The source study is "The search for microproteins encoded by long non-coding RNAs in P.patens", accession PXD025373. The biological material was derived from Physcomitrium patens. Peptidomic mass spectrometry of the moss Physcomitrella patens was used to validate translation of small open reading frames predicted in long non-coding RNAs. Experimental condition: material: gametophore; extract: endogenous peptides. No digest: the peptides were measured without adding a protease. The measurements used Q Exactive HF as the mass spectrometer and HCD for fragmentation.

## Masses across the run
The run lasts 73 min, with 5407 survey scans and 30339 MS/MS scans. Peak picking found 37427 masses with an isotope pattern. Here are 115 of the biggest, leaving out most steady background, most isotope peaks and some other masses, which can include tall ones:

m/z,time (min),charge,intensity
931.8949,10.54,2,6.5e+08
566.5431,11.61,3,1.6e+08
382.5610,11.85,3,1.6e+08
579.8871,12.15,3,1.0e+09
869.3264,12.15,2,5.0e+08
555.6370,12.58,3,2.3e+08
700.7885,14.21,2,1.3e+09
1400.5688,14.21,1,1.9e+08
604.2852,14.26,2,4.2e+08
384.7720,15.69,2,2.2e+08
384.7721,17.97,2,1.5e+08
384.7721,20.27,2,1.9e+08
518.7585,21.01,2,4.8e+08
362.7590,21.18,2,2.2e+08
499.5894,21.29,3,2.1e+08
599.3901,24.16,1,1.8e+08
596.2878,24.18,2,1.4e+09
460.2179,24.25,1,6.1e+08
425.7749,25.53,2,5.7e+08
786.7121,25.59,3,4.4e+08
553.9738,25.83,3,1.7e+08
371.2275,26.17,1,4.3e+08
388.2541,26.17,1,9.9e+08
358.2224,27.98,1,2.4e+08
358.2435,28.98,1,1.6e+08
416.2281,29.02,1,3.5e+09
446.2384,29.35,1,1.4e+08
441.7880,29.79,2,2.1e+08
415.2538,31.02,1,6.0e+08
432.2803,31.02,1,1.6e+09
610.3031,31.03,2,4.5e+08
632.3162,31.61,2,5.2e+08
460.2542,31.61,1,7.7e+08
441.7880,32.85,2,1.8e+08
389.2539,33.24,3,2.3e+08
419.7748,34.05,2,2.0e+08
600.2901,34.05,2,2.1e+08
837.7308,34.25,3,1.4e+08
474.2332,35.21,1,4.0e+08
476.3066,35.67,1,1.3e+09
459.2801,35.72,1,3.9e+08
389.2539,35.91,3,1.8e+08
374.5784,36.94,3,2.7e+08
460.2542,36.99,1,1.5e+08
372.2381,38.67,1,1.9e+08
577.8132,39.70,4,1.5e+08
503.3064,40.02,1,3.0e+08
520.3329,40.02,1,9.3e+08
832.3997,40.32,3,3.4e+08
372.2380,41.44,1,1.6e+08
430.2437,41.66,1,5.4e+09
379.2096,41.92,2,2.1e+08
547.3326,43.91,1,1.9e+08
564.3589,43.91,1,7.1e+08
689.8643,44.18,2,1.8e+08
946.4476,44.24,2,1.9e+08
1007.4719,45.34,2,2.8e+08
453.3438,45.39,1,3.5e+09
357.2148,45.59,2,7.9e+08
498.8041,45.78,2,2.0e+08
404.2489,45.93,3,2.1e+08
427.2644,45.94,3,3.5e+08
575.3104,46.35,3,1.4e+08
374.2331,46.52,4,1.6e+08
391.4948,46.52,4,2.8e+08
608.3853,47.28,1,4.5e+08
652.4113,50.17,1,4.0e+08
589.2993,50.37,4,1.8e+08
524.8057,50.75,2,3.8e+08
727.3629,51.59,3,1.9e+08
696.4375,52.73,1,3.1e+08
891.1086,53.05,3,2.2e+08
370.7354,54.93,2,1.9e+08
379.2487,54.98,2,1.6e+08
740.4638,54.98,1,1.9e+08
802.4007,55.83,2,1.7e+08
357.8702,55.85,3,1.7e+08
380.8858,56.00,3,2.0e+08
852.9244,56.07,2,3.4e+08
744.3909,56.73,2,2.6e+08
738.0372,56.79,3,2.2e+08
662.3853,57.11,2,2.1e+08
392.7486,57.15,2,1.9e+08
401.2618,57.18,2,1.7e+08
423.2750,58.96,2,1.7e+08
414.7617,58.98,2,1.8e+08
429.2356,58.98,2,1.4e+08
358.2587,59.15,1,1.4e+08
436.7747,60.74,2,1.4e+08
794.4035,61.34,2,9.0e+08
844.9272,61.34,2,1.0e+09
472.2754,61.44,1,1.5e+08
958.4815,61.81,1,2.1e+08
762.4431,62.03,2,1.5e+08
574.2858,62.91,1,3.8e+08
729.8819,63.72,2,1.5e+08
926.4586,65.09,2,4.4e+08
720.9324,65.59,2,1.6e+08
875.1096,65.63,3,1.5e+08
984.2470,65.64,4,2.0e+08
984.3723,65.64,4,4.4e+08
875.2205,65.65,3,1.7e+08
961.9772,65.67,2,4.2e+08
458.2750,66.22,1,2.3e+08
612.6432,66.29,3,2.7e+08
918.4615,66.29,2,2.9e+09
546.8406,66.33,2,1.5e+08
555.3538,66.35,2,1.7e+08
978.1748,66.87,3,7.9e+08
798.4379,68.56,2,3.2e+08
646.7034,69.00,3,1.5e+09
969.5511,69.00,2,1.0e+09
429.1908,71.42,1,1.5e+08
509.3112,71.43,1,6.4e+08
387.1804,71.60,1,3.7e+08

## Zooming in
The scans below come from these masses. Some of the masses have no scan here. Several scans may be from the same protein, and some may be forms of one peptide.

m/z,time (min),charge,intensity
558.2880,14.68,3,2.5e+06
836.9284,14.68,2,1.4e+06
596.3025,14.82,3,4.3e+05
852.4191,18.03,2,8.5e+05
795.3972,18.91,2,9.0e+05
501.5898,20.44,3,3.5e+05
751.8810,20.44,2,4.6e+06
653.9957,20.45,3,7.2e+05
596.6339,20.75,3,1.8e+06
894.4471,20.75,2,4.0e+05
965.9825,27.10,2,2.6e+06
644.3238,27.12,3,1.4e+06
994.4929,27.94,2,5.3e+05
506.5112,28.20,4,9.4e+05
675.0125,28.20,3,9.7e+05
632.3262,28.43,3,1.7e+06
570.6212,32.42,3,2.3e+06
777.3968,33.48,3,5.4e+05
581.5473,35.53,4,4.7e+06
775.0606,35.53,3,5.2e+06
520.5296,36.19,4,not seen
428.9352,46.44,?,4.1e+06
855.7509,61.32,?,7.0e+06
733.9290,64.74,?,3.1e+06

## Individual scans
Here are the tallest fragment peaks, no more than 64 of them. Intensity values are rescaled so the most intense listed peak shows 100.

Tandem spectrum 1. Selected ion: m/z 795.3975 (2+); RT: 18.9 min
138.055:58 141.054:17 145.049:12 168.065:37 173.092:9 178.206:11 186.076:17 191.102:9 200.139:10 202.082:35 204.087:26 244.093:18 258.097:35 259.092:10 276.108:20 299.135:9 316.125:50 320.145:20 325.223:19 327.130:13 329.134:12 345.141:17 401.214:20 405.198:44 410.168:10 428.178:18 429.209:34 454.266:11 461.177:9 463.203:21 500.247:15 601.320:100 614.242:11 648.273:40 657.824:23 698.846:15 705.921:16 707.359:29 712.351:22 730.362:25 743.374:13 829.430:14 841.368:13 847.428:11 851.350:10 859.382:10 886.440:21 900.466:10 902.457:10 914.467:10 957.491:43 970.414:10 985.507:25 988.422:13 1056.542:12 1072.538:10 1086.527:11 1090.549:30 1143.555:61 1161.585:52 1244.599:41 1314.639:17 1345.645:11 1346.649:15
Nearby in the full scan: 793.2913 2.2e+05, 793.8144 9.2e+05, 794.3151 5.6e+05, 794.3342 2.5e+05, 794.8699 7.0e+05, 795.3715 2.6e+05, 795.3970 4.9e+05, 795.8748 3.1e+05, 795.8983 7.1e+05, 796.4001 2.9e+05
Rank 1: SNNIASGVKSNAGNVAS 99%
Protein: Uncharacterized protein (LOC112281944, A9RJU4)
Assignments:
b2	202.082
b3	316.125
a4	401.214
b4	429.209
b5	500.247
b14++	657.824
b15-NH3++	698.846
b15++	707.359
b8	743.374
y9	847.428
y11-H2O	985.507
b11	1072.538
y12	1090.549
y13	1161.585
b14	1314.639
Probably mixed in: GDATTGEGAVEPVKEE (2+, m/z 794.87): b3 244.093, b4 345.141, y3 405.198, y5 601.320, y6 730.362, y7 829.430, b10 859.382, y8 900.466, y9 957.491, b11 988.422, y10 1086.527, y11 1143.555, y12 1244.599, y13 1345.645

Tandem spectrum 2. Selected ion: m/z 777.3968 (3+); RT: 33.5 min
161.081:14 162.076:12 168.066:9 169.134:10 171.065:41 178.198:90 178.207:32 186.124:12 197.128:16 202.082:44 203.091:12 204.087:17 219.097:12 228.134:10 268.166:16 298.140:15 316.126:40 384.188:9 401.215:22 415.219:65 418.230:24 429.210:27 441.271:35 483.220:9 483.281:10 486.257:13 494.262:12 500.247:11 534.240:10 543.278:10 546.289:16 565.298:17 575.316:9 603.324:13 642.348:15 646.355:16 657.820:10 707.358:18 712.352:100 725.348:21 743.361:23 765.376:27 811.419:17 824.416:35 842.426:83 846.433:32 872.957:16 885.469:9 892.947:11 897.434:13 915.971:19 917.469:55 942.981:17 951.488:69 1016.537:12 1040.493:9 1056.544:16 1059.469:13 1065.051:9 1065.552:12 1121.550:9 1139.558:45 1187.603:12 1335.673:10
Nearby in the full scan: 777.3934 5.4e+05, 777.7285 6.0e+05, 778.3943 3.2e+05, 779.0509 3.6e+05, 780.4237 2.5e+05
Compared with scan 1, the neutral mass is about 740.39 Da heavier. Shared peaks include scan 1's b2, b3, b4, b5, b14++ and b15++.
Rank 1: SNNIASGVKSNAGNVASNVQGKVD 90%
Protein: Uncharacterized protein (LOC112281944, A9RJU4)
Assignments:
b2	202.082
b3	316.126
a4	401.215
y4	418.230
b4	429.210
b5-NH3	483.220
b5	500.247
y5	546.289
b14++	657.820
b15++	707.358
y8	846.433
b19++	892.947
y19++	915.971
y9	917.469
y20-NH3++	942.981
y20++	951.488
y10	1016.537
y22-NH3++	1056.544
y22++	1065.051
y22++ M+1	1065.552
y12	1187.603

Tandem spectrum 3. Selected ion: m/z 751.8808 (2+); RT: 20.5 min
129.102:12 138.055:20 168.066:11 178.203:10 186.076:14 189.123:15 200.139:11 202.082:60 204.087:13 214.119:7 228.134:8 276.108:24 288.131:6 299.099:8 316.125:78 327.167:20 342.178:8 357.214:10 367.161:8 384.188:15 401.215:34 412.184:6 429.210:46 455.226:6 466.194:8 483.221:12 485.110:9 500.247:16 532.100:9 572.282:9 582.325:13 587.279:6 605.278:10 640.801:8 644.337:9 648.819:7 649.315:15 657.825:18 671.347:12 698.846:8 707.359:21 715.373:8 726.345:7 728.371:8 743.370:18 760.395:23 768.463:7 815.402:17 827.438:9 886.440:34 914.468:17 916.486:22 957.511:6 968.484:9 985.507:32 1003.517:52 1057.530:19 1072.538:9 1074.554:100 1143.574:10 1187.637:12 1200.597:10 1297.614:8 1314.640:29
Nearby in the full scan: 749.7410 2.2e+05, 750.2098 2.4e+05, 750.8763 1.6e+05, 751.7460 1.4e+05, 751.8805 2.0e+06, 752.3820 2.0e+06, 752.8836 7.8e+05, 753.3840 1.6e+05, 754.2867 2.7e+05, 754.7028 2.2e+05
Compared with scan 1, this peptide measures about 87.03 Da lighter. The peaks in common include that scan's b3, b4, b5, b8, b11, b14, b14++ and b15++. Shifted by that mass: that scan's y9 to 760.395 (y8 here), y12 to 1003.517 (y11 here), y13 to 1074.554 (y12 here).
Rank 1: SNNIASGVKSNAGNVA 99%
Protein: Uncharacterized protein (LOC112281944, A9RJU4)
Assignments:
y2	189.123
NI-CO internal	200.139
b2	202.082
NV internal	214.119
NI internal	228.134
a3	288.131
b3-NH3	299.099
b3	316.125
y4-H2O	342.178
a4	401.215
b4-NH3	412.184
b4	429.210
b5-NH3	483.221
b5	500.247
b6	587.279
b14-H2O++	648.819
b14-NH3++	649.315
b14++	657.825
b15-NH3++	698.846
b15++	707.359
a8	715.373
b8-NH3	726.345
b8	743.370
y8	760.395
y10	916.486
y11-H2O	985.507
y11	1003.517
y12-NH3	1057.530
b11	1072.538
y12	1074.554
b12	1143.574
y13	1187.637
b13	1200.597
b14-NH3	1297.614
b14	1314.640

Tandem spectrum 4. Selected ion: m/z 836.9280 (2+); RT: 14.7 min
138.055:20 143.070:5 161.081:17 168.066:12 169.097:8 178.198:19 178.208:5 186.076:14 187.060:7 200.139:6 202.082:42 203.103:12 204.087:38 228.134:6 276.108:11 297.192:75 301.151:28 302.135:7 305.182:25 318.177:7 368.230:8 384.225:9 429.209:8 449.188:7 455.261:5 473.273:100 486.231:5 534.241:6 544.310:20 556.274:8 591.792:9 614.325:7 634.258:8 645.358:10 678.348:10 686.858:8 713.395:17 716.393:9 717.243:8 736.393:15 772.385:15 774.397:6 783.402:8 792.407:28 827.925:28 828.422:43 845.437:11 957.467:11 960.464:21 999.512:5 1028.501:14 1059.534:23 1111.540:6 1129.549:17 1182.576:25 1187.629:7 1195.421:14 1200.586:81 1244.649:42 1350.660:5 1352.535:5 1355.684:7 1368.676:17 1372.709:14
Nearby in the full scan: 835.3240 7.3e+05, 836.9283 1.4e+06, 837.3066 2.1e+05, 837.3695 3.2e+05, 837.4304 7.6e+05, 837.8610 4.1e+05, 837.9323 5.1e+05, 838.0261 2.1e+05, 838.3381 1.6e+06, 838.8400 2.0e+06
Rank 1: SNVQGKVDEATAPAKSA 99%
Protein: Uncharacterized protein (LOC112281944, A9RJU4)
Assignments:
AP internal	169.097
AK internal	200.139
b2	202.082
VQ internal	228.134
PAK internal	297.192
b3	301.151
EAT internal	302.135
y3	305.182
APAK internal	368.230
PAKS internal	384.225
b4	429.209
y5-H2O	455.261
y5	473.273
b5	486.231
y6	544.310
b11-H2O++	556.274
b12-H2O++	591.792
b6	614.325
y7	645.358
y14-NH3++	678.348
y14++	686.858
b7	713.395
y8	716.393
y15++	736.393
b16-H2O++	783.402
b16++	792.407
p-H2O++	827.925
b8	828.422
y9	845.437
b9	957.467
y10	960.464
b10	1028.501
y11	1059.534
b11-H2O	1111.540
b11	1129.549
b12-H2O	1182.576
y12	1187.629
b12	1200.586
y13	1244.649
b14-H2O	1350.660
y14-NH3	1355.684
b14	1368.676
y14	1372.709

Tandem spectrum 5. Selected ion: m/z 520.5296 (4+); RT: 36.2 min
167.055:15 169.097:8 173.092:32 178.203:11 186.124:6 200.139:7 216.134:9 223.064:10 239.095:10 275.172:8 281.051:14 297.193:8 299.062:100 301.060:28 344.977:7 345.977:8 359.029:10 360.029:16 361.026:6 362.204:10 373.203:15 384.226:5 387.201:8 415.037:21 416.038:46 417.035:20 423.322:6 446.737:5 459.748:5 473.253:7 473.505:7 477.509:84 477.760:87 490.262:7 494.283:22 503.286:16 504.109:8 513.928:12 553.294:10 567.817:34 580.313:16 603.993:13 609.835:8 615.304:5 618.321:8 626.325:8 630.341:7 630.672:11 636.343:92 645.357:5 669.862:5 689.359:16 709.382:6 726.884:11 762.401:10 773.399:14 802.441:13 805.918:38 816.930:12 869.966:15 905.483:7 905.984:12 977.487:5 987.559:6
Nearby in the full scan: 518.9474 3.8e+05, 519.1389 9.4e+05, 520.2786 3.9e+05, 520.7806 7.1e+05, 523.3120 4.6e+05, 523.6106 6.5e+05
Rank 1: TAPAKSAGGGFFGKIAQQSKGA 99%
Protein: Uncharacterized protein (LOC112281944, A9RJU4)
Assignments:
b2	173.092
y3	275.172
PAK internal	297.193
y4	362.204
PAKS internal	384.226
y20++++	477.509
y20++++ M+1	477.760
y5	490.262
y10++	494.283
y11++	567.817
y18+++	580.313
y19+++	603.993
y6	618.321
y20+++	636.343
y13++	669.862
y7	689.359
y15++	726.884
y16++	762.401
y8	802.441
y17++	805.918
y18++	869.966
y19++	905.483
y19++ M+1	905.984
y10	987.559

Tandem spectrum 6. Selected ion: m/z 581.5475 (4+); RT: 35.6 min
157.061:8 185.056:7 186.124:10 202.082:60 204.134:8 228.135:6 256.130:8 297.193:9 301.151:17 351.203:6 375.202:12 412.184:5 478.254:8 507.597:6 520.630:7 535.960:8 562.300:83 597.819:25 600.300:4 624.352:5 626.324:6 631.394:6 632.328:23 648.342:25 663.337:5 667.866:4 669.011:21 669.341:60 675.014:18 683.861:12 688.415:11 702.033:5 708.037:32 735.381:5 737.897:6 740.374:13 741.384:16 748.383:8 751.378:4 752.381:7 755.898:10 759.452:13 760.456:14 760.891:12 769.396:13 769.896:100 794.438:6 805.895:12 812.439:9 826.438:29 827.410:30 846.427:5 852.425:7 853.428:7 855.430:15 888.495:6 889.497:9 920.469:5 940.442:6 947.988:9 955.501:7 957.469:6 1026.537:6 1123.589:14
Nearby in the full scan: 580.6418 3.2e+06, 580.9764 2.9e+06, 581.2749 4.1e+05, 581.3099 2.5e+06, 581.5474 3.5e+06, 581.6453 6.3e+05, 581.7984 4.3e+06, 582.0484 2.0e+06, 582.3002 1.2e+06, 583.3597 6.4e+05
Against scan 4, the neutral mass is about 650.32 Da heavier. Shared peaks include that scan's b2, b3 and b9. Shifted by that mass: that scan's y3 to 955.501 (y10 here), y5 to 1123.589 (y12 here).
Rank 1: SNVQGKVDEATAPAKSAGGGFFGK 99%
Protein: Uncharacterized protein (LOC112281944, A9RJU4)
Assignments:
b2-NH3	185.056
y2-H2O	186.124
b2	202.082
y2	204.134
VQ internal	228.135
PAK internal	297.193
b3	301.151
y3	351.203
y12+++	375.202
b4-NH3	412.184
y10++	478.254
y12++	562.300
y13++	597.819
y20+++	632.328
y14++	648.342
y7	669.341
y21+++	675.014
y15++	683.861
y22+++	708.037
y8	740.374
y16++	748.383
y17++	805.895
y9	827.410
y18-H2O++	846.427
y18++	855.430
b9-NH3	940.442
y20++	947.988
y10	955.501
b9	957.469
y11	1026.537
y12	1123.589
Probably mixed in: VRVYLGAETTRSM[Oxidation]GLA (3+, m/z 580.64): b5 631.394, b6 688.415, y7 751.378, b7 759.452, y8 852.425, b8 888.495

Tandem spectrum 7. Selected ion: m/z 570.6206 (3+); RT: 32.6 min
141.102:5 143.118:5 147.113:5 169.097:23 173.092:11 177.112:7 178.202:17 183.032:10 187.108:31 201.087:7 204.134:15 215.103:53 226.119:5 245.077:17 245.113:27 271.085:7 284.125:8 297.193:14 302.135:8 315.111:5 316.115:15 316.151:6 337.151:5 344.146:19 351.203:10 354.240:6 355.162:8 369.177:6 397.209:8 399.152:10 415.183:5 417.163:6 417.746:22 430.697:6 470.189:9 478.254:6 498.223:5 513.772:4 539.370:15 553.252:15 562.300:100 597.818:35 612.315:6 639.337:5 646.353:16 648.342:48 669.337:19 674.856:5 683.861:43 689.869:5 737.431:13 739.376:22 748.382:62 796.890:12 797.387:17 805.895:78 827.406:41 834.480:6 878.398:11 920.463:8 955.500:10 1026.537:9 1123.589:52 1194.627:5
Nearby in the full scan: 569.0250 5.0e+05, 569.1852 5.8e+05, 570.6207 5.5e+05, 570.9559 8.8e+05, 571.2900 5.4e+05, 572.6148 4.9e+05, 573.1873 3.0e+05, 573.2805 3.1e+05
Compared with scan 6, the neutral mass is about 613.32 Da lighter. The peaks in common include scan 6's y11, y12, y12++, y13++, y14++, y15++, y16++ and y17++. Shifted by that mass: scan 6's b9 to 344.146 (b3 here).
Rank 1: VDEATAPAKSAGGGFFGK 99%
Protein: Uncharacterized protein (LOC112281944, A9RJU4)
Assignments:
AP-CO internal	141.102
y1	147.113
AP internal	169.097
AT internal	173.092
a2	187.108
EA internal	201.087
y2	204.134
b2	215.103
DE internal	245.077
EAT-H2O internal	284.125
PAK internal	297.193
EAT internal	302.135
DEA internal	316.115
a3	316.151
b3	344.146
y3	351.203
b4	415.183
DEAT internal	417.163
y10++	478.254
b5-H2O	498.223
y11++	513.772
y12++	562.300
y13++	597.818
y6	612.315
y14-H2O++	639.337
y14++	648.342
y7	669.337
y15-H2O++	674.856
y15++	683.861
y16-H2O++	739.376
y16++	748.382
y17-H2O++	796.890
y17-NH3++	797.387
y17++	805.895
y9	827.406
y10	955.500
y11	1026.537
y12	1123.589
y13	1194.627

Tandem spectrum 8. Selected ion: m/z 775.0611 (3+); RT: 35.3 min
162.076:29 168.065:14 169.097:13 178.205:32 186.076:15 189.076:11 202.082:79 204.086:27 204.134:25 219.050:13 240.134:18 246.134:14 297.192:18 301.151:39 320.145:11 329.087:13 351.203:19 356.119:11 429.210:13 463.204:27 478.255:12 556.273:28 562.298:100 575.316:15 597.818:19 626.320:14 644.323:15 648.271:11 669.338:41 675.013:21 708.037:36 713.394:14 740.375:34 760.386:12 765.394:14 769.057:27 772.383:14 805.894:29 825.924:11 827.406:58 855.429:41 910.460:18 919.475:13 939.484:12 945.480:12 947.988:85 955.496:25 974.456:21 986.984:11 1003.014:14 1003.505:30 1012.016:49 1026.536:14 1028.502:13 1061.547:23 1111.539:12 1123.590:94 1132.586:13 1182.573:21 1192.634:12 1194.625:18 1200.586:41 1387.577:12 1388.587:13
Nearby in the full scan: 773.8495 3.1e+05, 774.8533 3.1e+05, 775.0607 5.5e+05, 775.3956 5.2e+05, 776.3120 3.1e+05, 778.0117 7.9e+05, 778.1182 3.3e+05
The same neutral mass as scan 6, in a different charge state and at about the same time. The peaks in common include scan 6's y12, y12++, y13++, y17++, y18++, y20++, y21+++ and y22+++.
Rank 1: SNVQGKVDEATAPAKSAGGGFFGK 99%
Protein: Uncharacterized protein (LOC112281944, A9RJU4)
Assignments:
AP internal	169.097
b2	202.082
y2	204.134
APA internal	240.134
PAK internal	297.192
b3	301.151
y3	351.203
b4	429.210
y10++	478.255
b11-H2O++	556.273
y12++	562.298
y13++	597.818
y7	669.338
y21+++	675.013
y22+++	708.037
b7	713.394
y8	740.375
p-H2O+++	769.057
y17++	805.894
y9	827.406
y18++	855.429
y19++	919.475
y20++	947.988
y10	955.496
b21++	986.984
y21-H2O++	1003.014
y21-NH3++	1003.505
y21++	1012.016
y11	1026.536
b10	1028.502
y22++	1061.547
b11-H2O	1111.539
y12	1123.590
b12-H2O	1182.573
y13	1194.625
b12	1200.586

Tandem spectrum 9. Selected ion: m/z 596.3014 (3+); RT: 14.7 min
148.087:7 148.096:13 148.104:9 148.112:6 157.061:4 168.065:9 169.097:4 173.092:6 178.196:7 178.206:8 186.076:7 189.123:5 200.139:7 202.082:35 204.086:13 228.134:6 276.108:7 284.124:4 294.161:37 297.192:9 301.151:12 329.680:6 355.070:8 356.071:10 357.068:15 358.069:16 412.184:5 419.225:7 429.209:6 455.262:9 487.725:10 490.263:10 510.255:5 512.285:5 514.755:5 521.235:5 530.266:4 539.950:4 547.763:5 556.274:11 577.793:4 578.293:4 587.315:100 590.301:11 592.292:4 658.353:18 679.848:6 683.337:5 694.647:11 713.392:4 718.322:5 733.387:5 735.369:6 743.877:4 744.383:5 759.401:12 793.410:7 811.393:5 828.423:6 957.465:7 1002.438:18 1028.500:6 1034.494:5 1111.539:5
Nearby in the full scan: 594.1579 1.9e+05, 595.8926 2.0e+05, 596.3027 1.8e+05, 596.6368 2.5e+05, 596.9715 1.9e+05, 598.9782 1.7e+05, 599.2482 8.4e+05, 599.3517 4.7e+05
Against scan 4, this peptide measures about 114.04 Da heavier. Shared peaks include scan 4's b2, b3, b4, b7, b8, b9 and b10. Shifted by that mass, divided by the ion's charge: that scan's y3 to 419.225 (y5 here), y5 to 587.315 (y7 here), y6 to 658.353 (y8 here), y7 to 759.401 (y9 here), y14++ to 743.877 (y16++ here).
Rank 1: SNVQGKVDEATAPAKSAGG 99%
Protein: Uncharacterized protein (LOC112281944, A9RJU4)
Assignments:
AP internal	169.097
AT internal	173.092
AK internal	200.139
b2	202.082
VQ internal	228.134
b3-NH3	284.124
y7++	294.161
PAK internal	297.192
b3	301.151
y8++	329.680
b4-NH3	412.184
y5	419.225
b4	429.209
PAKSA internal	455.262
y6	490.263
PAKSAG internal	512.285
b10++	514.755
b11-H2O++	556.274
y7	587.315
p-H2O+++	590.301
y8	658.353
y15++	679.848
b7	713.392
y16-NH3++	735.369
y16++	743.877
y16++ M+1	744.383
y9	759.401
y17++	793.410
b8-NH3	811.393
b8	828.423
b9	957.465
b10	1028.500
b11-H2O	1111.539

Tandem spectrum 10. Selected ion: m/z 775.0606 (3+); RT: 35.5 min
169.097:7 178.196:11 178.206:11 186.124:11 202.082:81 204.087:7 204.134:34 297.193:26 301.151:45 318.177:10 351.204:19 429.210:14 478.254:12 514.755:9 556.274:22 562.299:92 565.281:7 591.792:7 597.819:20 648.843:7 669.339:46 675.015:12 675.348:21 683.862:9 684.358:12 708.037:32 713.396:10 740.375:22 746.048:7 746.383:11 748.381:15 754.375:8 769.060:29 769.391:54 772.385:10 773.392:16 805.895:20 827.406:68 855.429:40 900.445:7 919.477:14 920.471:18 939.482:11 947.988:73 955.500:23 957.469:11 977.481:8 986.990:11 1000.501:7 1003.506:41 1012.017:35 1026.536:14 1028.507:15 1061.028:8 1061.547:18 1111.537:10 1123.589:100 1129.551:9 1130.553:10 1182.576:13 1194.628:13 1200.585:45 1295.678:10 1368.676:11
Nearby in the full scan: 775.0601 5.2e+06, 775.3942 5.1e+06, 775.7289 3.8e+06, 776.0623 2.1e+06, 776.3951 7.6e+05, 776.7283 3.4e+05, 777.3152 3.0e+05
Same neutral mass as scan 6, in a different charge state and at about the same time. Shared peaks include scan 6's y13++, y15++, y16++, y17++, y18++, y20++, y21+++ and y22+++.
Rank 1: SNVQGKVDEATAPAKSAGGGFFGK 99%
Protein: Uncharacterized protein (LOC112281944, A9RJU4)
Assignments:
AP internal	169.097
y2-H2O	186.124
b2	202.082
y2	204.134
PAK internal	297.193
b3	301.151
y3	351.204
b4	429.210
y10++	478.254
b10++	514.755
b11-H2O++	556.274
y12++	562.299
b11++	565.281
b12-H2O++	591.792
y13++	597.819
y7	669.339
y21+++	675.015
y15-NH3++	675.348
y15++	683.862
y15++ M+1	684.358
y22+++	708.037
b7	713.396
y8	740.375
y23+++	746.048
y23+++ M+1	746.383
y16++	748.381
p-H2O+++	769.060
p-NH3+++	769.391
y17++	805.895
y9	827.406
y18++	855.429
y19++	919.477
y20-NH3++	939.482
y20++	947.988
y10	955.500
b9	957.469
b21++	986.990
a10	1000.501
y21-NH3++	1003.506
y21++	1012.017
y11	1026.536
b10	1028.507
y22++	1061.547
b11-H2O	1111.537
y12	1123.589
b11	1129.551
b11 M+1	1130.553
b12-H2O	1182.576
y13	1194.628
b12	1200.585
y14	1295.678
b14	1368.676

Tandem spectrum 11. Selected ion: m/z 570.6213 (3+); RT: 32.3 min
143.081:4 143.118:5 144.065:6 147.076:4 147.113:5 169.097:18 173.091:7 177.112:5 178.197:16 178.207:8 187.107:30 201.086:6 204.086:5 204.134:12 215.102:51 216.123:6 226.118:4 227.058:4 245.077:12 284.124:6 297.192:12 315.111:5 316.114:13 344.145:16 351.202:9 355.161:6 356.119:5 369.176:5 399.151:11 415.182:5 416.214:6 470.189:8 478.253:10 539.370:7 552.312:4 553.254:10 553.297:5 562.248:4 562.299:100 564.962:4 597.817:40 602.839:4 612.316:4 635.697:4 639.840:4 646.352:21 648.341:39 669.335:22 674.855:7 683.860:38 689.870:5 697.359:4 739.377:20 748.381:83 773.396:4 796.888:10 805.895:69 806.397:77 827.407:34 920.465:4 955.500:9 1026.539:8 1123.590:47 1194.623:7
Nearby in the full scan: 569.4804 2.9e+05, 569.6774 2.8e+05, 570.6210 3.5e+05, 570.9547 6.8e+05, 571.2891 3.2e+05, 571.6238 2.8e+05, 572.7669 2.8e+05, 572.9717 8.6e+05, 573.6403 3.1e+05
Same precursor as scan 7 and at about the same time. Shared peaks include that scan's y12, y12++, y13, y13++, y14++, y15++, y16++ and y17++.
Rank 1: VDEATAPAKSAGGGFFGK 99%
Protein: Uncharacterized protein (LOC112281944, A9RJU4)
Assignments:
y1	147.113
AP internal	169.097
AT internal	173.091
a2	187.107
EA internal	201.086
y2	204.134
b2	215.102
DE internal	245.077
PAK internal	297.192
DEA internal	316.114
b3	344.145
y3	351.202
b4	415.182
y10++	478.253
y12-H2O++	553.297
y12++	562.299
y13++	597.817
y6	612.316
y14++	648.341
y7	669.335
y15-H2O++	674.855
y15++	683.860
y16-H2O++	739.377
y16++	748.381
y17-H2O++	796.888
y17++	805.895
y17++ M+1	806.397
y9	827.407
y10	955.500
y11	1026.539
y12	1123.590
y13	1194.623

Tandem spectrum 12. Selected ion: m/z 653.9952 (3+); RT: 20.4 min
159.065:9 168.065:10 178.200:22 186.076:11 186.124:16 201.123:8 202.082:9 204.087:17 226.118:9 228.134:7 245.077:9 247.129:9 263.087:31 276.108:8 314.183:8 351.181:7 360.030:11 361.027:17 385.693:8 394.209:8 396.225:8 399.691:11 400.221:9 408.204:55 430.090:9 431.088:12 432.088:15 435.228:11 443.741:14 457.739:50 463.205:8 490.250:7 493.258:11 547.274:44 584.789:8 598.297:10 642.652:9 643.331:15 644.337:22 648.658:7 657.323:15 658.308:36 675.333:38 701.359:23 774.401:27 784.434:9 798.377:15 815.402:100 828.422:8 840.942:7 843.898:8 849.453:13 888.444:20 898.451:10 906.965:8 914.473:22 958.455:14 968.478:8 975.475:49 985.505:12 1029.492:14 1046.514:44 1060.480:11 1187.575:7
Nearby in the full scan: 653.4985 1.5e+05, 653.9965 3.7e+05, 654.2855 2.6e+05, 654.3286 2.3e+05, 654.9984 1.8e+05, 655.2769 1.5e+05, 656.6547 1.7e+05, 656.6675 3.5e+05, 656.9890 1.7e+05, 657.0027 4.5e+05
Rank 1: SGVKSNAGNVASNVQGKVDE 99%
Protein: Uncharacterized protein (LOC112281944, A9RJU4)
Assignments:
GK internal	186.124
SN internal	202.082
b3-H2O	226.118
VQ internal	228.134
y2-H2O	245.077
y2	263.087
QGK internal	314.183
b8++	351.181
b9-NH3++	399.691
GKVD internal	400.221
b9++	408.204
b10++	457.739
y4	490.250
b11++	493.258
y5	547.274
b13-H2O++	584.789
b14++	643.331
b7	644.337
y6-H2O	657.323
y6-NH3	658.308
y6	675.333
b8	701.359
y7	774.401
b9-NH3	798.377
b9	815.402
b18-NH3++	840.942
b18++	849.453
y8	888.444
b19-NH3++	898.451
b19++	906.965
b10	914.473
y9-NH3	958.455
b11-NH3	968.478
y9	975.475
b11	985.505
y10-NH3	1029.492
y10	1046.514

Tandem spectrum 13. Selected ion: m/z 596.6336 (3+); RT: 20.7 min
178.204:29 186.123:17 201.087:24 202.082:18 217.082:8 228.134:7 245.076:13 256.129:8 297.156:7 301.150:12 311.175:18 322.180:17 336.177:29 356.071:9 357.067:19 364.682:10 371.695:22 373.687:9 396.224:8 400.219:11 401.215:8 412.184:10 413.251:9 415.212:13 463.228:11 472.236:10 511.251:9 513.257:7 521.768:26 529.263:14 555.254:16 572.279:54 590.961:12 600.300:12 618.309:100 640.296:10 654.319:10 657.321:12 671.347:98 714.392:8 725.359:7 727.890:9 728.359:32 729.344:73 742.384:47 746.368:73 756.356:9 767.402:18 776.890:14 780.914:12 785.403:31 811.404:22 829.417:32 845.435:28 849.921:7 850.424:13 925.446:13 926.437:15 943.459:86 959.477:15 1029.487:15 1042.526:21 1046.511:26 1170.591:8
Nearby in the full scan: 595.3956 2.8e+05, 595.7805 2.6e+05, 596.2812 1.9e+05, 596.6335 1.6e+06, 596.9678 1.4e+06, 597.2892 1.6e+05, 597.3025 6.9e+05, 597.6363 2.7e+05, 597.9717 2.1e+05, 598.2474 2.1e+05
Rank 1: KSNAGNVASNVQGKVDEA 99%
Protein: Uncharacterized protein (LOC112281944, A9RJU4)
Assignments:
GK internal	186.123
y2-H2O	201.087
SN internal	202.082
DE-CO internal	217.082
VQ internal	228.134
DE internal	245.076
SNV internal	301.150
b7++	336.177
y7-H2O++	364.682
b8++	371.695
y7++	373.687
GKVD internal	400.219
b4	401.215
VQGK internal	413.251
b9++	415.212
b10-H2O++	463.228
b10++	472.236
b11-NH3++	513.257
b11++	521.768
b6-NH3	555.254
b6	572.279
p-NH3+++	590.961
y6-H2O	600.300
y6	618.309
b7-NH3	654.319
y13-NH3++	657.321
b7	671.347
a8	714.392
b8-NH3	725.359
b15++	727.890
y7-H2O	728.359
y7-NH3	729.344
b8	742.384
y7	746.368
b16-NH3++	776.890
b16++	785.403
b9-H2O	811.404
b9	829.417
y8	845.435
b17++	849.921
b17++ M+1	850.424
b10-H2O	925.446
b10-NH3	926.437
b10	943.459
y9	959.477
y10-NH3	1029.487
b11	1042.526
y10	1046.511
b12	1170.591

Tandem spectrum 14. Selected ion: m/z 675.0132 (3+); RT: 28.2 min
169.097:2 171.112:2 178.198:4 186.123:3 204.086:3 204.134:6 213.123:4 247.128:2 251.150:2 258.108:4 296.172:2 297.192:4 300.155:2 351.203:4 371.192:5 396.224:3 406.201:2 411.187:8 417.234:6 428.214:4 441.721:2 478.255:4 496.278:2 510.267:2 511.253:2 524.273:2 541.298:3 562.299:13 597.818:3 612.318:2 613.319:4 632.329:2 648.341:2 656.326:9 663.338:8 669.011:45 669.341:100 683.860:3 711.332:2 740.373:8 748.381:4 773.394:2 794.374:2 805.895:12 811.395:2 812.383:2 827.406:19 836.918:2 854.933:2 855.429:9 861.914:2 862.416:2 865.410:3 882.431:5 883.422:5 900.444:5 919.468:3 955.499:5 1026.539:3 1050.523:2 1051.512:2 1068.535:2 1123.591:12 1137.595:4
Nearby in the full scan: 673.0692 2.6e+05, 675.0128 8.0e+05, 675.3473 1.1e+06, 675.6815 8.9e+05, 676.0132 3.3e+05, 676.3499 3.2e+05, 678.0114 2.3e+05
Compared with scan 10, the neutral mass is about 300.14 Da lighter. The peaks in common include that scan's y12, y12++, y13++, y15++, y16++, y17++, y18++ and y19++. Shifted by that mass, divided by the ion's charge: that scan's b12 to 900.444 (b9 here), b14 to 1068.535 (b11 here), b21++ to 836.918 (b18++ here).
Rank 1: QGKVDEATAPAKSAGGGFFGK 99%
Protein: Uncharacterized protein (LOC112281944, A9RJU4)
Assignments:
AP internal	169.097
y2-H2O	186.123
y2	204.134
b3-H2O	296.172
PAK internal	297.192
y3	351.203
b4-NH3	396.224
b8-H2O++	406.201
b9-H2O++	441.721
y10++	478.255
b5-H2O	510.267
b5-NH3	511.253
y12++	562.299
y13++	597.818
y6	612.318
y19+++	613.319
y20+++	632.329
y14++	648.341
p-H2O+++	669.011
y7	669.341
y15++	683.860
b7-NH3	711.332
y8	740.373
y16++	748.381
y17++	805.895
b8-H2O	811.395
b8-NH3	812.383
y9	827.406
b18++	836.918
y18++	855.429
b9-H2O	882.431
b9-NH3	883.422
b9	900.444
y19++	919.468
y10	955.499
y11	1026.539
b11-H2O	1050.523
b11-NH3	1051.512
b11	1068.535
y12	1123.591

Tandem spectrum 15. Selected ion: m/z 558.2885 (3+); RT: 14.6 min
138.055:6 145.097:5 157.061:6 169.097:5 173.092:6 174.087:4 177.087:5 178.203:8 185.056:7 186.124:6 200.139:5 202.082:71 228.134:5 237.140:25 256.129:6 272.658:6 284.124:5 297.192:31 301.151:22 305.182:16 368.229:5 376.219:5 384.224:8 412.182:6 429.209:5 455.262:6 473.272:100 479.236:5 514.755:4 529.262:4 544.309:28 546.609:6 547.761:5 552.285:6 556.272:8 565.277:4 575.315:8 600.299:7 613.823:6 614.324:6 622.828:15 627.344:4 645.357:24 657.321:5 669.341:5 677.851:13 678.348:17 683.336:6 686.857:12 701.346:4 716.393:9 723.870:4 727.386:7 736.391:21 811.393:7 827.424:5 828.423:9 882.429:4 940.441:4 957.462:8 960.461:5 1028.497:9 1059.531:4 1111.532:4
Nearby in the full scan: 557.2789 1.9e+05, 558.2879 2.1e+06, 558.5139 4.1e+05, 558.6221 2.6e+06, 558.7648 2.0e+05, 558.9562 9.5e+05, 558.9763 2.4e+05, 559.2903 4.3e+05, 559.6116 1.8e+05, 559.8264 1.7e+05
Same neutral mass as scan 4, in a different charge state and at about the same time. Recurring here: that scan's y5, y6, y7, y8, y10, y11, y14++ and y15++.
Rank 1: SNVQGKVDEATAPAKSA 99%
Protein: Uncharacterized protein (LOC112281944, A9RJU4)
Assignments:
AT-CO internal	145.097
AP internal	169.097
AT internal	173.092
a2	174.087
y2	177.087
b2-NH3	185.056
GK internal	186.124
AK internal	200.139
b2	202.082
y5-H2O++	228.134
y5++	237.140
y6++	272.658
b3-NH3	284.124
PAK internal	297.192
b3	301.151
y3	305.182
APAK internal	368.229
y4	376.219
PAKS internal	384.224
b4-NH3	412.182
b4	429.209
y5-H2O	455.262
y5	473.272
b9++	479.236
b10++	514.755
y6	544.309
p-H2O+++	552.285
b11-H2O++	556.272
b11++	565.277
y13-H2O++	613.823
b6	614.324
y13++	622.828
y7-H2O	627.344
y7	645.357
y14-H2O++	677.851
y14-NH3++	678.348
y14++	686.857
y8	716.393
y15-H2O++	727.386
y15++	736.391
b8-NH3	811.393
y9-H2O	827.424
b8	828.423
b9-NH3	940.441
b9	957.462
y10	960.461
b10	1028.497
y11	1059.531
b11-H2O	1111.532

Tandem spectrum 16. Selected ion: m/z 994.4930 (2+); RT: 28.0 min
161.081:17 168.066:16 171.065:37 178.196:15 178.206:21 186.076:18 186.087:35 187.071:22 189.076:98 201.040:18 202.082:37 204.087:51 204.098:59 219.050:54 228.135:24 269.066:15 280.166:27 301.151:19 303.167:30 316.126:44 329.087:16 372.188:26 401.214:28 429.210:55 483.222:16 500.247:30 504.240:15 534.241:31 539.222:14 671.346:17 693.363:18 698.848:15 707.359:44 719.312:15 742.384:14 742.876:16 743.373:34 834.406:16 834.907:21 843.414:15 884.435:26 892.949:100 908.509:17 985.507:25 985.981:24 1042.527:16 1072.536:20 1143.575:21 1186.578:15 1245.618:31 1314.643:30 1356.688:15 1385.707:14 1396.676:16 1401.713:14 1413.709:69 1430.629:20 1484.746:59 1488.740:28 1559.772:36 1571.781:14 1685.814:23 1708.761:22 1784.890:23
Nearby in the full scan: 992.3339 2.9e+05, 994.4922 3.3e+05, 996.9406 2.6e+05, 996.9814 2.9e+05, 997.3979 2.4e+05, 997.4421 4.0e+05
Relative to scan 2, the neutral mass is about 342.20 Da lighter. Recurring here: that scan's b2, b3, b4, b5, b15++ and b19++. Shifted by that mass: that scan's y5 to 204.098 (y2 here), y8 to 504.240 (y5 here).
Rank 1: SNNIASGVKSNAGNVASNVQG 99%
Protein: Uncharacterized protein (LOC112281944, A9RJU4)
Assignments:
y2-H2O	186.087
y2-NH3	187.071
b2	202.082
y2	204.098
NI internal	228.135
SNV internal	301.151
y3	303.167
b3	316.126
NVAS internal	372.188
a4	401.214
b4	429.210
b5-NH3	483.222
b5	500.247
y5	504.240
b15-NH3++	698.848
b15++	707.359
b16++	742.876
b8	743.373
b18-H2O++	834.406
b18-NH3++	834.907
b18++	843.414
b19-NH3++	884.435
b19++	892.949
p-NH3++	985.981
b11	1072.536
b12	1143.575
y13	1245.618
b14	1314.643
a15	1385.707
b15-NH3	1396.676
y15	1401.713
b15	1413.709
b16	1484.746
y16	1488.740
y17	1559.772
b17	1571.781
b18	1685.814
b19	1784.890

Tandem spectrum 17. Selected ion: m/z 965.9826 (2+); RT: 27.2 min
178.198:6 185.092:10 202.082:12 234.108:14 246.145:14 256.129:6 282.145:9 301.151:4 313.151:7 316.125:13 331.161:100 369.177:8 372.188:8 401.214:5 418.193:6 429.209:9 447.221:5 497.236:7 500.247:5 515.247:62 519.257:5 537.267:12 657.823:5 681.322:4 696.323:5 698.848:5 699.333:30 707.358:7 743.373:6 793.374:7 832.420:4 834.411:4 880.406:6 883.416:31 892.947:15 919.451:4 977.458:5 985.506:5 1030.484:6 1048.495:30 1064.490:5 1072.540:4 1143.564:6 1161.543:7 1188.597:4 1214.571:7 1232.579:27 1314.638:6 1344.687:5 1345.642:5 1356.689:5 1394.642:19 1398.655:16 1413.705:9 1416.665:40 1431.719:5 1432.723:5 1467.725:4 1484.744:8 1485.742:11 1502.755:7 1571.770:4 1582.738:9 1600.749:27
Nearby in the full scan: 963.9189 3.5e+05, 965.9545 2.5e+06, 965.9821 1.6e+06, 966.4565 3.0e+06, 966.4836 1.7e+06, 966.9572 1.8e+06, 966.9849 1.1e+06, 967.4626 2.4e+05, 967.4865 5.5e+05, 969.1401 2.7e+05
Relative to scan 16, the neutral mass is about 57.02 Da lighter. Recurring here: that scan's b8, b11, b14, b15, b15++, b16, b17 and b19++. Shifted by that mass: that scan's y3 to 246.145 (y2 here), y5 to 447.221 (y4 here), y13 to 1188.597 (y12 here), y15 to 1344.687 (y14 here), y16 to 1431.719 (y15 here).
Rank 1: SNNIASGVKSNAGNVASNVQ 99%
Protein: Uncharacterized protein (LOC112281944, A9RJU4)
Assignments:
b2	202.082
y2	246.145
SNV internal	301.151
b3	316.125
NVAS internal	372.188
a4	401.214
b4	429.209
y4	447.221
b5	500.247
b14++	657.823
b15-NH3++	698.848
b15++	707.358
b8	743.373
b18-H2O++	834.411
b19++	892.947
b11	1072.540
y12	1188.597
b14	1314.638
y14	1344.687
b15	1413.705
y15	1431.719
y15 M+1	1432.723
b16-NH3	1467.725
b16	1484.744
y16-NH3	1485.742
y16	1502.755
b17	1571.770
Probably mixed in: SPAPPSPPTSEPSPSPSPSQ (2+, m/z 965.95): b2 185.092, y2 234.108, b3 256.129, y3 331.161, y4 418.193, y5 515.247, b6 537.267, y7 699.333, b9 832.420, y9 883.416, b10 919.451, b11 1048.495, b13 1232.579, y14 1394.642, b15 1416.665, b17 1600.749

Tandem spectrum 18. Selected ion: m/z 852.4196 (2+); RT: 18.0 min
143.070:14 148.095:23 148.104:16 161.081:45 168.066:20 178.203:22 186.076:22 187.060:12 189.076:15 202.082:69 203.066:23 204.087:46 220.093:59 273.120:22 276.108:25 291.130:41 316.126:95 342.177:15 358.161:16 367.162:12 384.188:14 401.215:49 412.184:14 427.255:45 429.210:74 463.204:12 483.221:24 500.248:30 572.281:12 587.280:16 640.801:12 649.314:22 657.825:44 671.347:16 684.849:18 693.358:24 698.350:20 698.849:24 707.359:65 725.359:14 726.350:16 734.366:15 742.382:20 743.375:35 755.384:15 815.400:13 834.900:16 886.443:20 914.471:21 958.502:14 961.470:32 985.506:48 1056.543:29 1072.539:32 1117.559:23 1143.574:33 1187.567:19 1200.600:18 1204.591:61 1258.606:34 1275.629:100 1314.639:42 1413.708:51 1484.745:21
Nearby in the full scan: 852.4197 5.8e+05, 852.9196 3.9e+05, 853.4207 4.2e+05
Against scan 1, the neutral mass is about 114.04 Da heavier. Shared peaks include that scan's b3, b4, b5, b8, b11, b14, b14++ and b15++. Moved by the same mass: that scan's y9 to 961.470 (y10 here), y12 to 1204.591 (y13 here), y13 to 1275.629 (y14 here).
Rank 1: SNNIASGVKSNAGNVASN 99%
Protein: Uncharacterized protein (LOC112281944, A9RJU4)
Assignments:
b2	202.082
y2-NH3	203.066
y2	220.093
y3-H2O	273.120
y3	291.130
b3	316.126
NNI internal	342.177
a4	401.215
b4-NH3	412.184
b4	429.210
b5-NH3	483.221
b5	500.248
b6	587.280
b14-NH3++	649.314
b14++	657.825
b15-H2O++	698.350
b15-NH3++	698.849
b15++	707.359
b8-H2O	725.359
b16-NH3++	734.366
b8	743.375
b10	958.502
y10	961.470
b11	1072.539
y12	1117.559
b12	1143.574
y13-NH3	1187.567
b13	1200.600
y13	1204.591
y14-NH3	1258.606
y14	1275.629
b14	1314.639
b15	1413.708
b16	1484.745

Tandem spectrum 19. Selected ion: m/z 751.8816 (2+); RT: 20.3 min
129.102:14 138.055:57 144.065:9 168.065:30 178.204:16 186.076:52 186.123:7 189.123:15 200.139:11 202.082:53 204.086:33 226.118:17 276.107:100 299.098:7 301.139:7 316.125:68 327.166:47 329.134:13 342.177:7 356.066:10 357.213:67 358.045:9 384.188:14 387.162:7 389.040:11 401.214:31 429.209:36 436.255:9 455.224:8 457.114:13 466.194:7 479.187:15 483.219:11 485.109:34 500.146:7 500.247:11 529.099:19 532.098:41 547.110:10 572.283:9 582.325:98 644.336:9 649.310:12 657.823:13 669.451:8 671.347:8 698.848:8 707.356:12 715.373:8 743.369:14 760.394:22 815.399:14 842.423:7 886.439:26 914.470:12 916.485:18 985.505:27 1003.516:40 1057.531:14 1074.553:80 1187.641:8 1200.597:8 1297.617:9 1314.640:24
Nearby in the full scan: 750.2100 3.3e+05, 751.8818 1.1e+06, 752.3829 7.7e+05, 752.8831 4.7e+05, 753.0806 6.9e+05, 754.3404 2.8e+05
Same precursor as scan 3 and at about the same time. Recurring here: that scan's b14++, b15++, y2, y8, y10, y11, y12 and y13.
Rank 1: SNNIASGVKSNAGNVA 99%
Protein: Uncharacterized protein (LOC112281944, A9RJU4)
Assignments:
y2	189.123
b2	202.082
b3-NH3	299.098
b3	316.125
y4-H2O	342.177
a4	401.214
b4	429.209
b5-NH3	483.219
b5	500.247
b14-NH3++	649.310
b14++	657.823
b15-NH3++	698.848
b15++	707.356
a8	715.373
b8	743.369
y8	760.394
y10	916.485
y11-H2O	985.505
y11	1003.516
y12-NH3	1057.531
y12	1074.553
y13	1187.641
b13	1200.597
b14-NH3	1297.617
b14	1314.640

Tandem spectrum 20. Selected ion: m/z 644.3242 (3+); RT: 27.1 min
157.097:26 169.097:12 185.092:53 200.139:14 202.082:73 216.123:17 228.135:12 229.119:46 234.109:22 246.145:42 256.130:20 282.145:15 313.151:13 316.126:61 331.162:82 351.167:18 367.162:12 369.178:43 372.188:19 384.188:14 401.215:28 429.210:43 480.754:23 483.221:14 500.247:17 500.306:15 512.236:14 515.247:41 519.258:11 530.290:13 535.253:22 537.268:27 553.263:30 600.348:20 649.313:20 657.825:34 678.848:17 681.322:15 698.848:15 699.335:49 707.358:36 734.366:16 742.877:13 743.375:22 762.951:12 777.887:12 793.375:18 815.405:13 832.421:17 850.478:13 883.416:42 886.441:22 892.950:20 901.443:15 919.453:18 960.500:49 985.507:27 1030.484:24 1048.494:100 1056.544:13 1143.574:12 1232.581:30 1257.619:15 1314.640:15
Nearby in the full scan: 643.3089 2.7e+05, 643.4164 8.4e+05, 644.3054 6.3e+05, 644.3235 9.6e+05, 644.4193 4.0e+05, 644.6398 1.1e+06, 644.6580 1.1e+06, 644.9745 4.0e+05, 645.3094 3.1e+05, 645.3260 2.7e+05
Same neutral mass as scan 17, in a different charge state and at about the same time. Shared peaks include scan 17's b4, b5, b8, b14, b14++, b15++, b19++ and y2.
Rank 1: SNNIASGVKSNAGNVASNVQ 99%
Protein: Uncharacterized protein (LOC112281944, A9RJU4)
Assignments:
b2	202.082
y2-H2O	228.135
y2-NH3	229.119
y2	246.145
b3	316.126
NVAS internal	372.188
a4	401.215
b4	429.210
b5-NH3	483.221
b5	500.247
b14-NH3++	649.313
b14++	657.825
b15-NH3++	698.848
b15++	707.358
b16-NH3++	734.366
b16++	742.877
b8	743.375
b17-NH3++	777.887
b19++	892.950
b12	1143.574
b14	1314.640
Probably mixed in: SPAPPSPPTSEPSPSPSPSQ (3+, m/z 644.31): b2 185.092, y2 234.109, b3 256.130, y3 331.162, y5 515.247, b6 537.268, y7 699.335, b9 832.421, y9 883.416, b10 919.453, b11 1048.494, b13 1232.581

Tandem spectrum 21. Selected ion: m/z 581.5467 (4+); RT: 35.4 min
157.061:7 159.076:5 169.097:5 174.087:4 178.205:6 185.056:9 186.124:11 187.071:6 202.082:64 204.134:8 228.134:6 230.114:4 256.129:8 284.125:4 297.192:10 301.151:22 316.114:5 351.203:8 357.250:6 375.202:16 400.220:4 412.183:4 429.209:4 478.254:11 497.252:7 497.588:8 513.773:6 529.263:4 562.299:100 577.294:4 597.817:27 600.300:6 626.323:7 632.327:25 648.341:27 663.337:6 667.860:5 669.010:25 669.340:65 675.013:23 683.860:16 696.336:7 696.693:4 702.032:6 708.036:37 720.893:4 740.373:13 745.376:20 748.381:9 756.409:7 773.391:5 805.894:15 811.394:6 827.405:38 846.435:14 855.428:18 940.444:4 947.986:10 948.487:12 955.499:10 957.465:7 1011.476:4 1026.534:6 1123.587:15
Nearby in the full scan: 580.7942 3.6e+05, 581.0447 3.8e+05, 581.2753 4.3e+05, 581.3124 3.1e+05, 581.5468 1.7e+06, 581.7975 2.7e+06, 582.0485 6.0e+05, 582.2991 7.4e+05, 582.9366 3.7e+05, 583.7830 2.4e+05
The same neutral mass as scan 10, at another charge and at about the same time. The peaks in common include scan 10's y13++, y15++, y16++, y17++, y18++, y20++, y21+++ and y22+++.
Rank 1: SNVQGKVDEATAPAKSAGGGFFGK 99%
Protein: Uncharacterized protein (LOC112281944, A9RJU4)
Assignments:
SA internal	159.076
AP internal	169.097
a2	174.087
b2-NH3	185.056
y2-H2O	186.124
b2	202.082
y2	204.134
VQ internal	228.134
b3-NH3	284.125
PAK internal	297.192
b3	301.151
DEA internal	316.114
y3	351.203
y12+++	375.202
GKVD internal	400.220
b4-NH3	412.183
b4	429.209
y10++	478.254
y11++	513.773
y12++	562.299
p-NH3++++	577.294
y13++	597.817
y20+++	632.327
y14++	648.341
y7	669.340
y21+++	675.013
y15++	683.860
y22+++	708.036
y8	740.373
y16++	748.381
y17++	805.894
b8-NH3	811.394
y9	827.405
y18++	855.428
b9-NH3	940.444
y20++	947.986
y20++ M+1	948.487
y10	955.499
b9	957.465
b10-NH3	1011.476
y11	1026.534
y12	1123.587

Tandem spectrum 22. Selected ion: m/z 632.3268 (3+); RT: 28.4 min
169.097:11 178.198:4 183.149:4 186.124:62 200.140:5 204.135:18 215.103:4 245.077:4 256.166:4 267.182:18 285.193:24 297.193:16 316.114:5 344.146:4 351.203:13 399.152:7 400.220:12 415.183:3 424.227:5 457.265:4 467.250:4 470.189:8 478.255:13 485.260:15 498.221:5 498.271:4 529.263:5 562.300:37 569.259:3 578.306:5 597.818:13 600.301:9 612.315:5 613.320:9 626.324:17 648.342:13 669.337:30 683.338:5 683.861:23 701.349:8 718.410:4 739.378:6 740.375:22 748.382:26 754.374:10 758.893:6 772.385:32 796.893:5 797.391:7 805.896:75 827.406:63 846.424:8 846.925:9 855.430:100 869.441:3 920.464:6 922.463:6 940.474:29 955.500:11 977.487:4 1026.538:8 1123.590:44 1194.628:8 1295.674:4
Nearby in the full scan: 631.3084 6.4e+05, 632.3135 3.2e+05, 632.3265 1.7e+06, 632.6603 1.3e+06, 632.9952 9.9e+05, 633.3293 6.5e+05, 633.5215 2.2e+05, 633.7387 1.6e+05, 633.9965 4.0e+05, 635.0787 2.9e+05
Relative to scan 14, this peptide measures about 128.06 Da lighter. The peaks in common include that scan's y12++, y13++, y14++, y15++, y16++, y17++, y18++ and y19+++. Moved by the same mass: that scan's b9 to 772.385 (b8 here), b11 to 940.474 (b10 here).
Rank 1: GKVDEATAPAKSAGGGFFGK 99%
Protein: Uncharacterized protein (LOC112281944, A9RJU4)
Assignments:
b2-NH3	169.097
b2	186.124
AK internal	200.140
y2	204.135
VD internal	215.103
DE internal	245.077
b3-H2O	267.182
b3	285.193
PAK internal	297.193
DEA internal	316.114
VDE internal	344.146
y3	351.203
b4	400.220
VDEA internal	415.183
y10++	478.255
y4	498.271
b5	529.263
y12++	562.300
b12++	578.306
y13++	597.818
b6	600.301
y6	612.315
y19+++	613.320
p-H2O+++	626.324
y14++	648.342
y7	669.337
b7-H2O	683.338
y15++	683.861
b7	701.349
y16-H2O++	739.378
y8	740.375
y16++	748.382
b8-H2O	754.374
b8	772.385
y17-H2O++	796.893
y17-H2O++ M+1	797.391
y17++	805.896
y9	827.406
b18++	846.424
y18-NH3++	846.925
y18++	855.430
b9	869.441
b10-H2O	922.463
b10	940.474
y10	955.500
y11	1026.538
y12	1123.590
y13	1194.628
y14	1295.674

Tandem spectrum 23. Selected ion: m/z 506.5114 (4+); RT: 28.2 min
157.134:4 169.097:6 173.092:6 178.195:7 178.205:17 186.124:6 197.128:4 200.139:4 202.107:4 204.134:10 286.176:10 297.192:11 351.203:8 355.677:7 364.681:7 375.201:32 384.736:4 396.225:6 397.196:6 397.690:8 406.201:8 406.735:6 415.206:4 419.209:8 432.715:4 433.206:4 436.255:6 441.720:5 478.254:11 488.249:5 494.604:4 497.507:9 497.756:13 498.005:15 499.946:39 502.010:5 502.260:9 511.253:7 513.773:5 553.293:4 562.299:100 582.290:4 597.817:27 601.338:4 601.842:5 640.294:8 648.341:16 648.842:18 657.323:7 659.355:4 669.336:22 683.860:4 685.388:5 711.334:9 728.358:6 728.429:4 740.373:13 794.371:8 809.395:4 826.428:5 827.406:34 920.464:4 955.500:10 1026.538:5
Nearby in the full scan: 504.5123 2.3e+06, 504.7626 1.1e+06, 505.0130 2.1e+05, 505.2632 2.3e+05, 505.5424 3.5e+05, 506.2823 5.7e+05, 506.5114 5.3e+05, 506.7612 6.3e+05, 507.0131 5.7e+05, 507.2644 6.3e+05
The same neutral mass as scan 14, at another charge and at about the same time. Shared peaks include scan 14's y9, y10, y10++, y11, y12++, y13++, y14++ and y15++.
Rank 1: QGKVDEATAPAKSAGGGFFGK 99%
Protein: Uncharacterized protein (LOC112281944, A9RJU4)
Assignments:
AP internal	169.097
AT internal	173.092
y2-H2O	186.124
AK internal	200.139
y2	204.134
PAK internal	297.192
y3	351.203
b7-H2O++	355.677
b7++	364.681
y12+++	375.201
b4-NH3	396.225
b8-H2O++	406.201
b8++	415.206
b9-H2O++	441.720
y10++	478.254
p-H2O++++	502.010
p-NH3++++	502.260
b5-NH3	511.253
y11++	513.773
y12-H2O++	553.293
y12++	562.299
y13++	597.817
b6-NH3	640.294
y14++	648.341
y14++ M+1	648.842
b6	657.323
y7	669.336
y15++	683.860
b7-NH3	711.334
b7	728.358
y8	740.373
y9-H2O	809.395
y9	827.406
y10	955.500
y11	1026.538

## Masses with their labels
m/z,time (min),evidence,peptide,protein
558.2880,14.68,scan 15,SNVQGKVDEATAPAKSA,Uncharacterized protein (A9RJU4)
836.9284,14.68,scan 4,SNVQGKVDEATAPAKSA,Uncharacterized protein (A9RJU4)
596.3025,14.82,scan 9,SNVQGKVDEATAPAKSAGG,Uncharacterized protein (A9RJU4)
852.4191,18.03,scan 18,SNNIASGVKSNAGNVASN,Uncharacterized protein (A9RJU4)
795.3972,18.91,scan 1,SNNIASGVKSNAGNVAS,Uncharacterized protein (A9RJU4)
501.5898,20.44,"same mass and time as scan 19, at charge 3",SNNIASGVKSNAGNVA,Uncharacterized protein (A9RJU4)
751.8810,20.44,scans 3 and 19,SNNIASGVKSNAGNVA,Uncharacterized protein (A9RJU4)
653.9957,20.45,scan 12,SGVKSNAGNVASNVQGKVDE,Uncharacterized protein (A9RJU4)
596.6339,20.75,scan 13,KSNAGNVASNVQGKVDEA,Uncharacterized protein (A9RJU4)
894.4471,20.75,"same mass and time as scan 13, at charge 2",KSNAGNVASNVQGKVDEA,Uncharacterized protein (A9RJU4)
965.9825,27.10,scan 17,SNNIASGVKSNAGNVASNVQ,Uncharacterized protein (A9RJU4)
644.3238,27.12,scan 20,SNNIASGVKSNAGNVASNVQ,Uncharacterized protein (A9RJU4)
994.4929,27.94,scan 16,SNNIASGVKSNAGNVASNVQG,Uncharacterized protein (A9RJU4)
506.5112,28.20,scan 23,QGKVDEATAPAKSAGGGFFGK,Uncharacterized protein (A9RJU4)
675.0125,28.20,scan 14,QGKVDEATAPAKSAGGGFFGK,Uncharacterized protein (A9RJU4)
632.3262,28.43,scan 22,GKVDEATAPAKSAGGGFFGK,Uncharacterized protein (A9RJU4)
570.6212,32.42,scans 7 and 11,VDEATAPAKSAGGGFFGK,Uncharacterized protein (A9RJU4)
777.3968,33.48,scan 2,SNNIASGVKSNAGNVASNVQGKVD,Uncharacterized protein (A9RJU4)
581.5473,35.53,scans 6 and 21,SNVQGKVDEATAPAKSAGGGFFGK,Uncharacterized protein (A9RJU4)
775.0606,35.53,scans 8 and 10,SNVQGKVDEATAPAKSAGGGFFGK,Uncharacterized protein (A9RJU4)
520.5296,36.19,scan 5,TAPAKSAGGGFFGKIAQQSKGA,Uncharacterized protein (A9RJU4)
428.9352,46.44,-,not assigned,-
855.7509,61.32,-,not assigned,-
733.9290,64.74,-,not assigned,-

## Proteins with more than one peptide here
- Scans 1, 2, 3, 4, 5, 6, 7, 8, 9, 10, 11, 12, 13, 14, 15, 16, 17, 18, 19, 20, 21, 22 and 23: 15 peptides of Uncharacterized protein (LOC112281944, A9RJU4). These scans cover residues 214-261 of its 279 residues.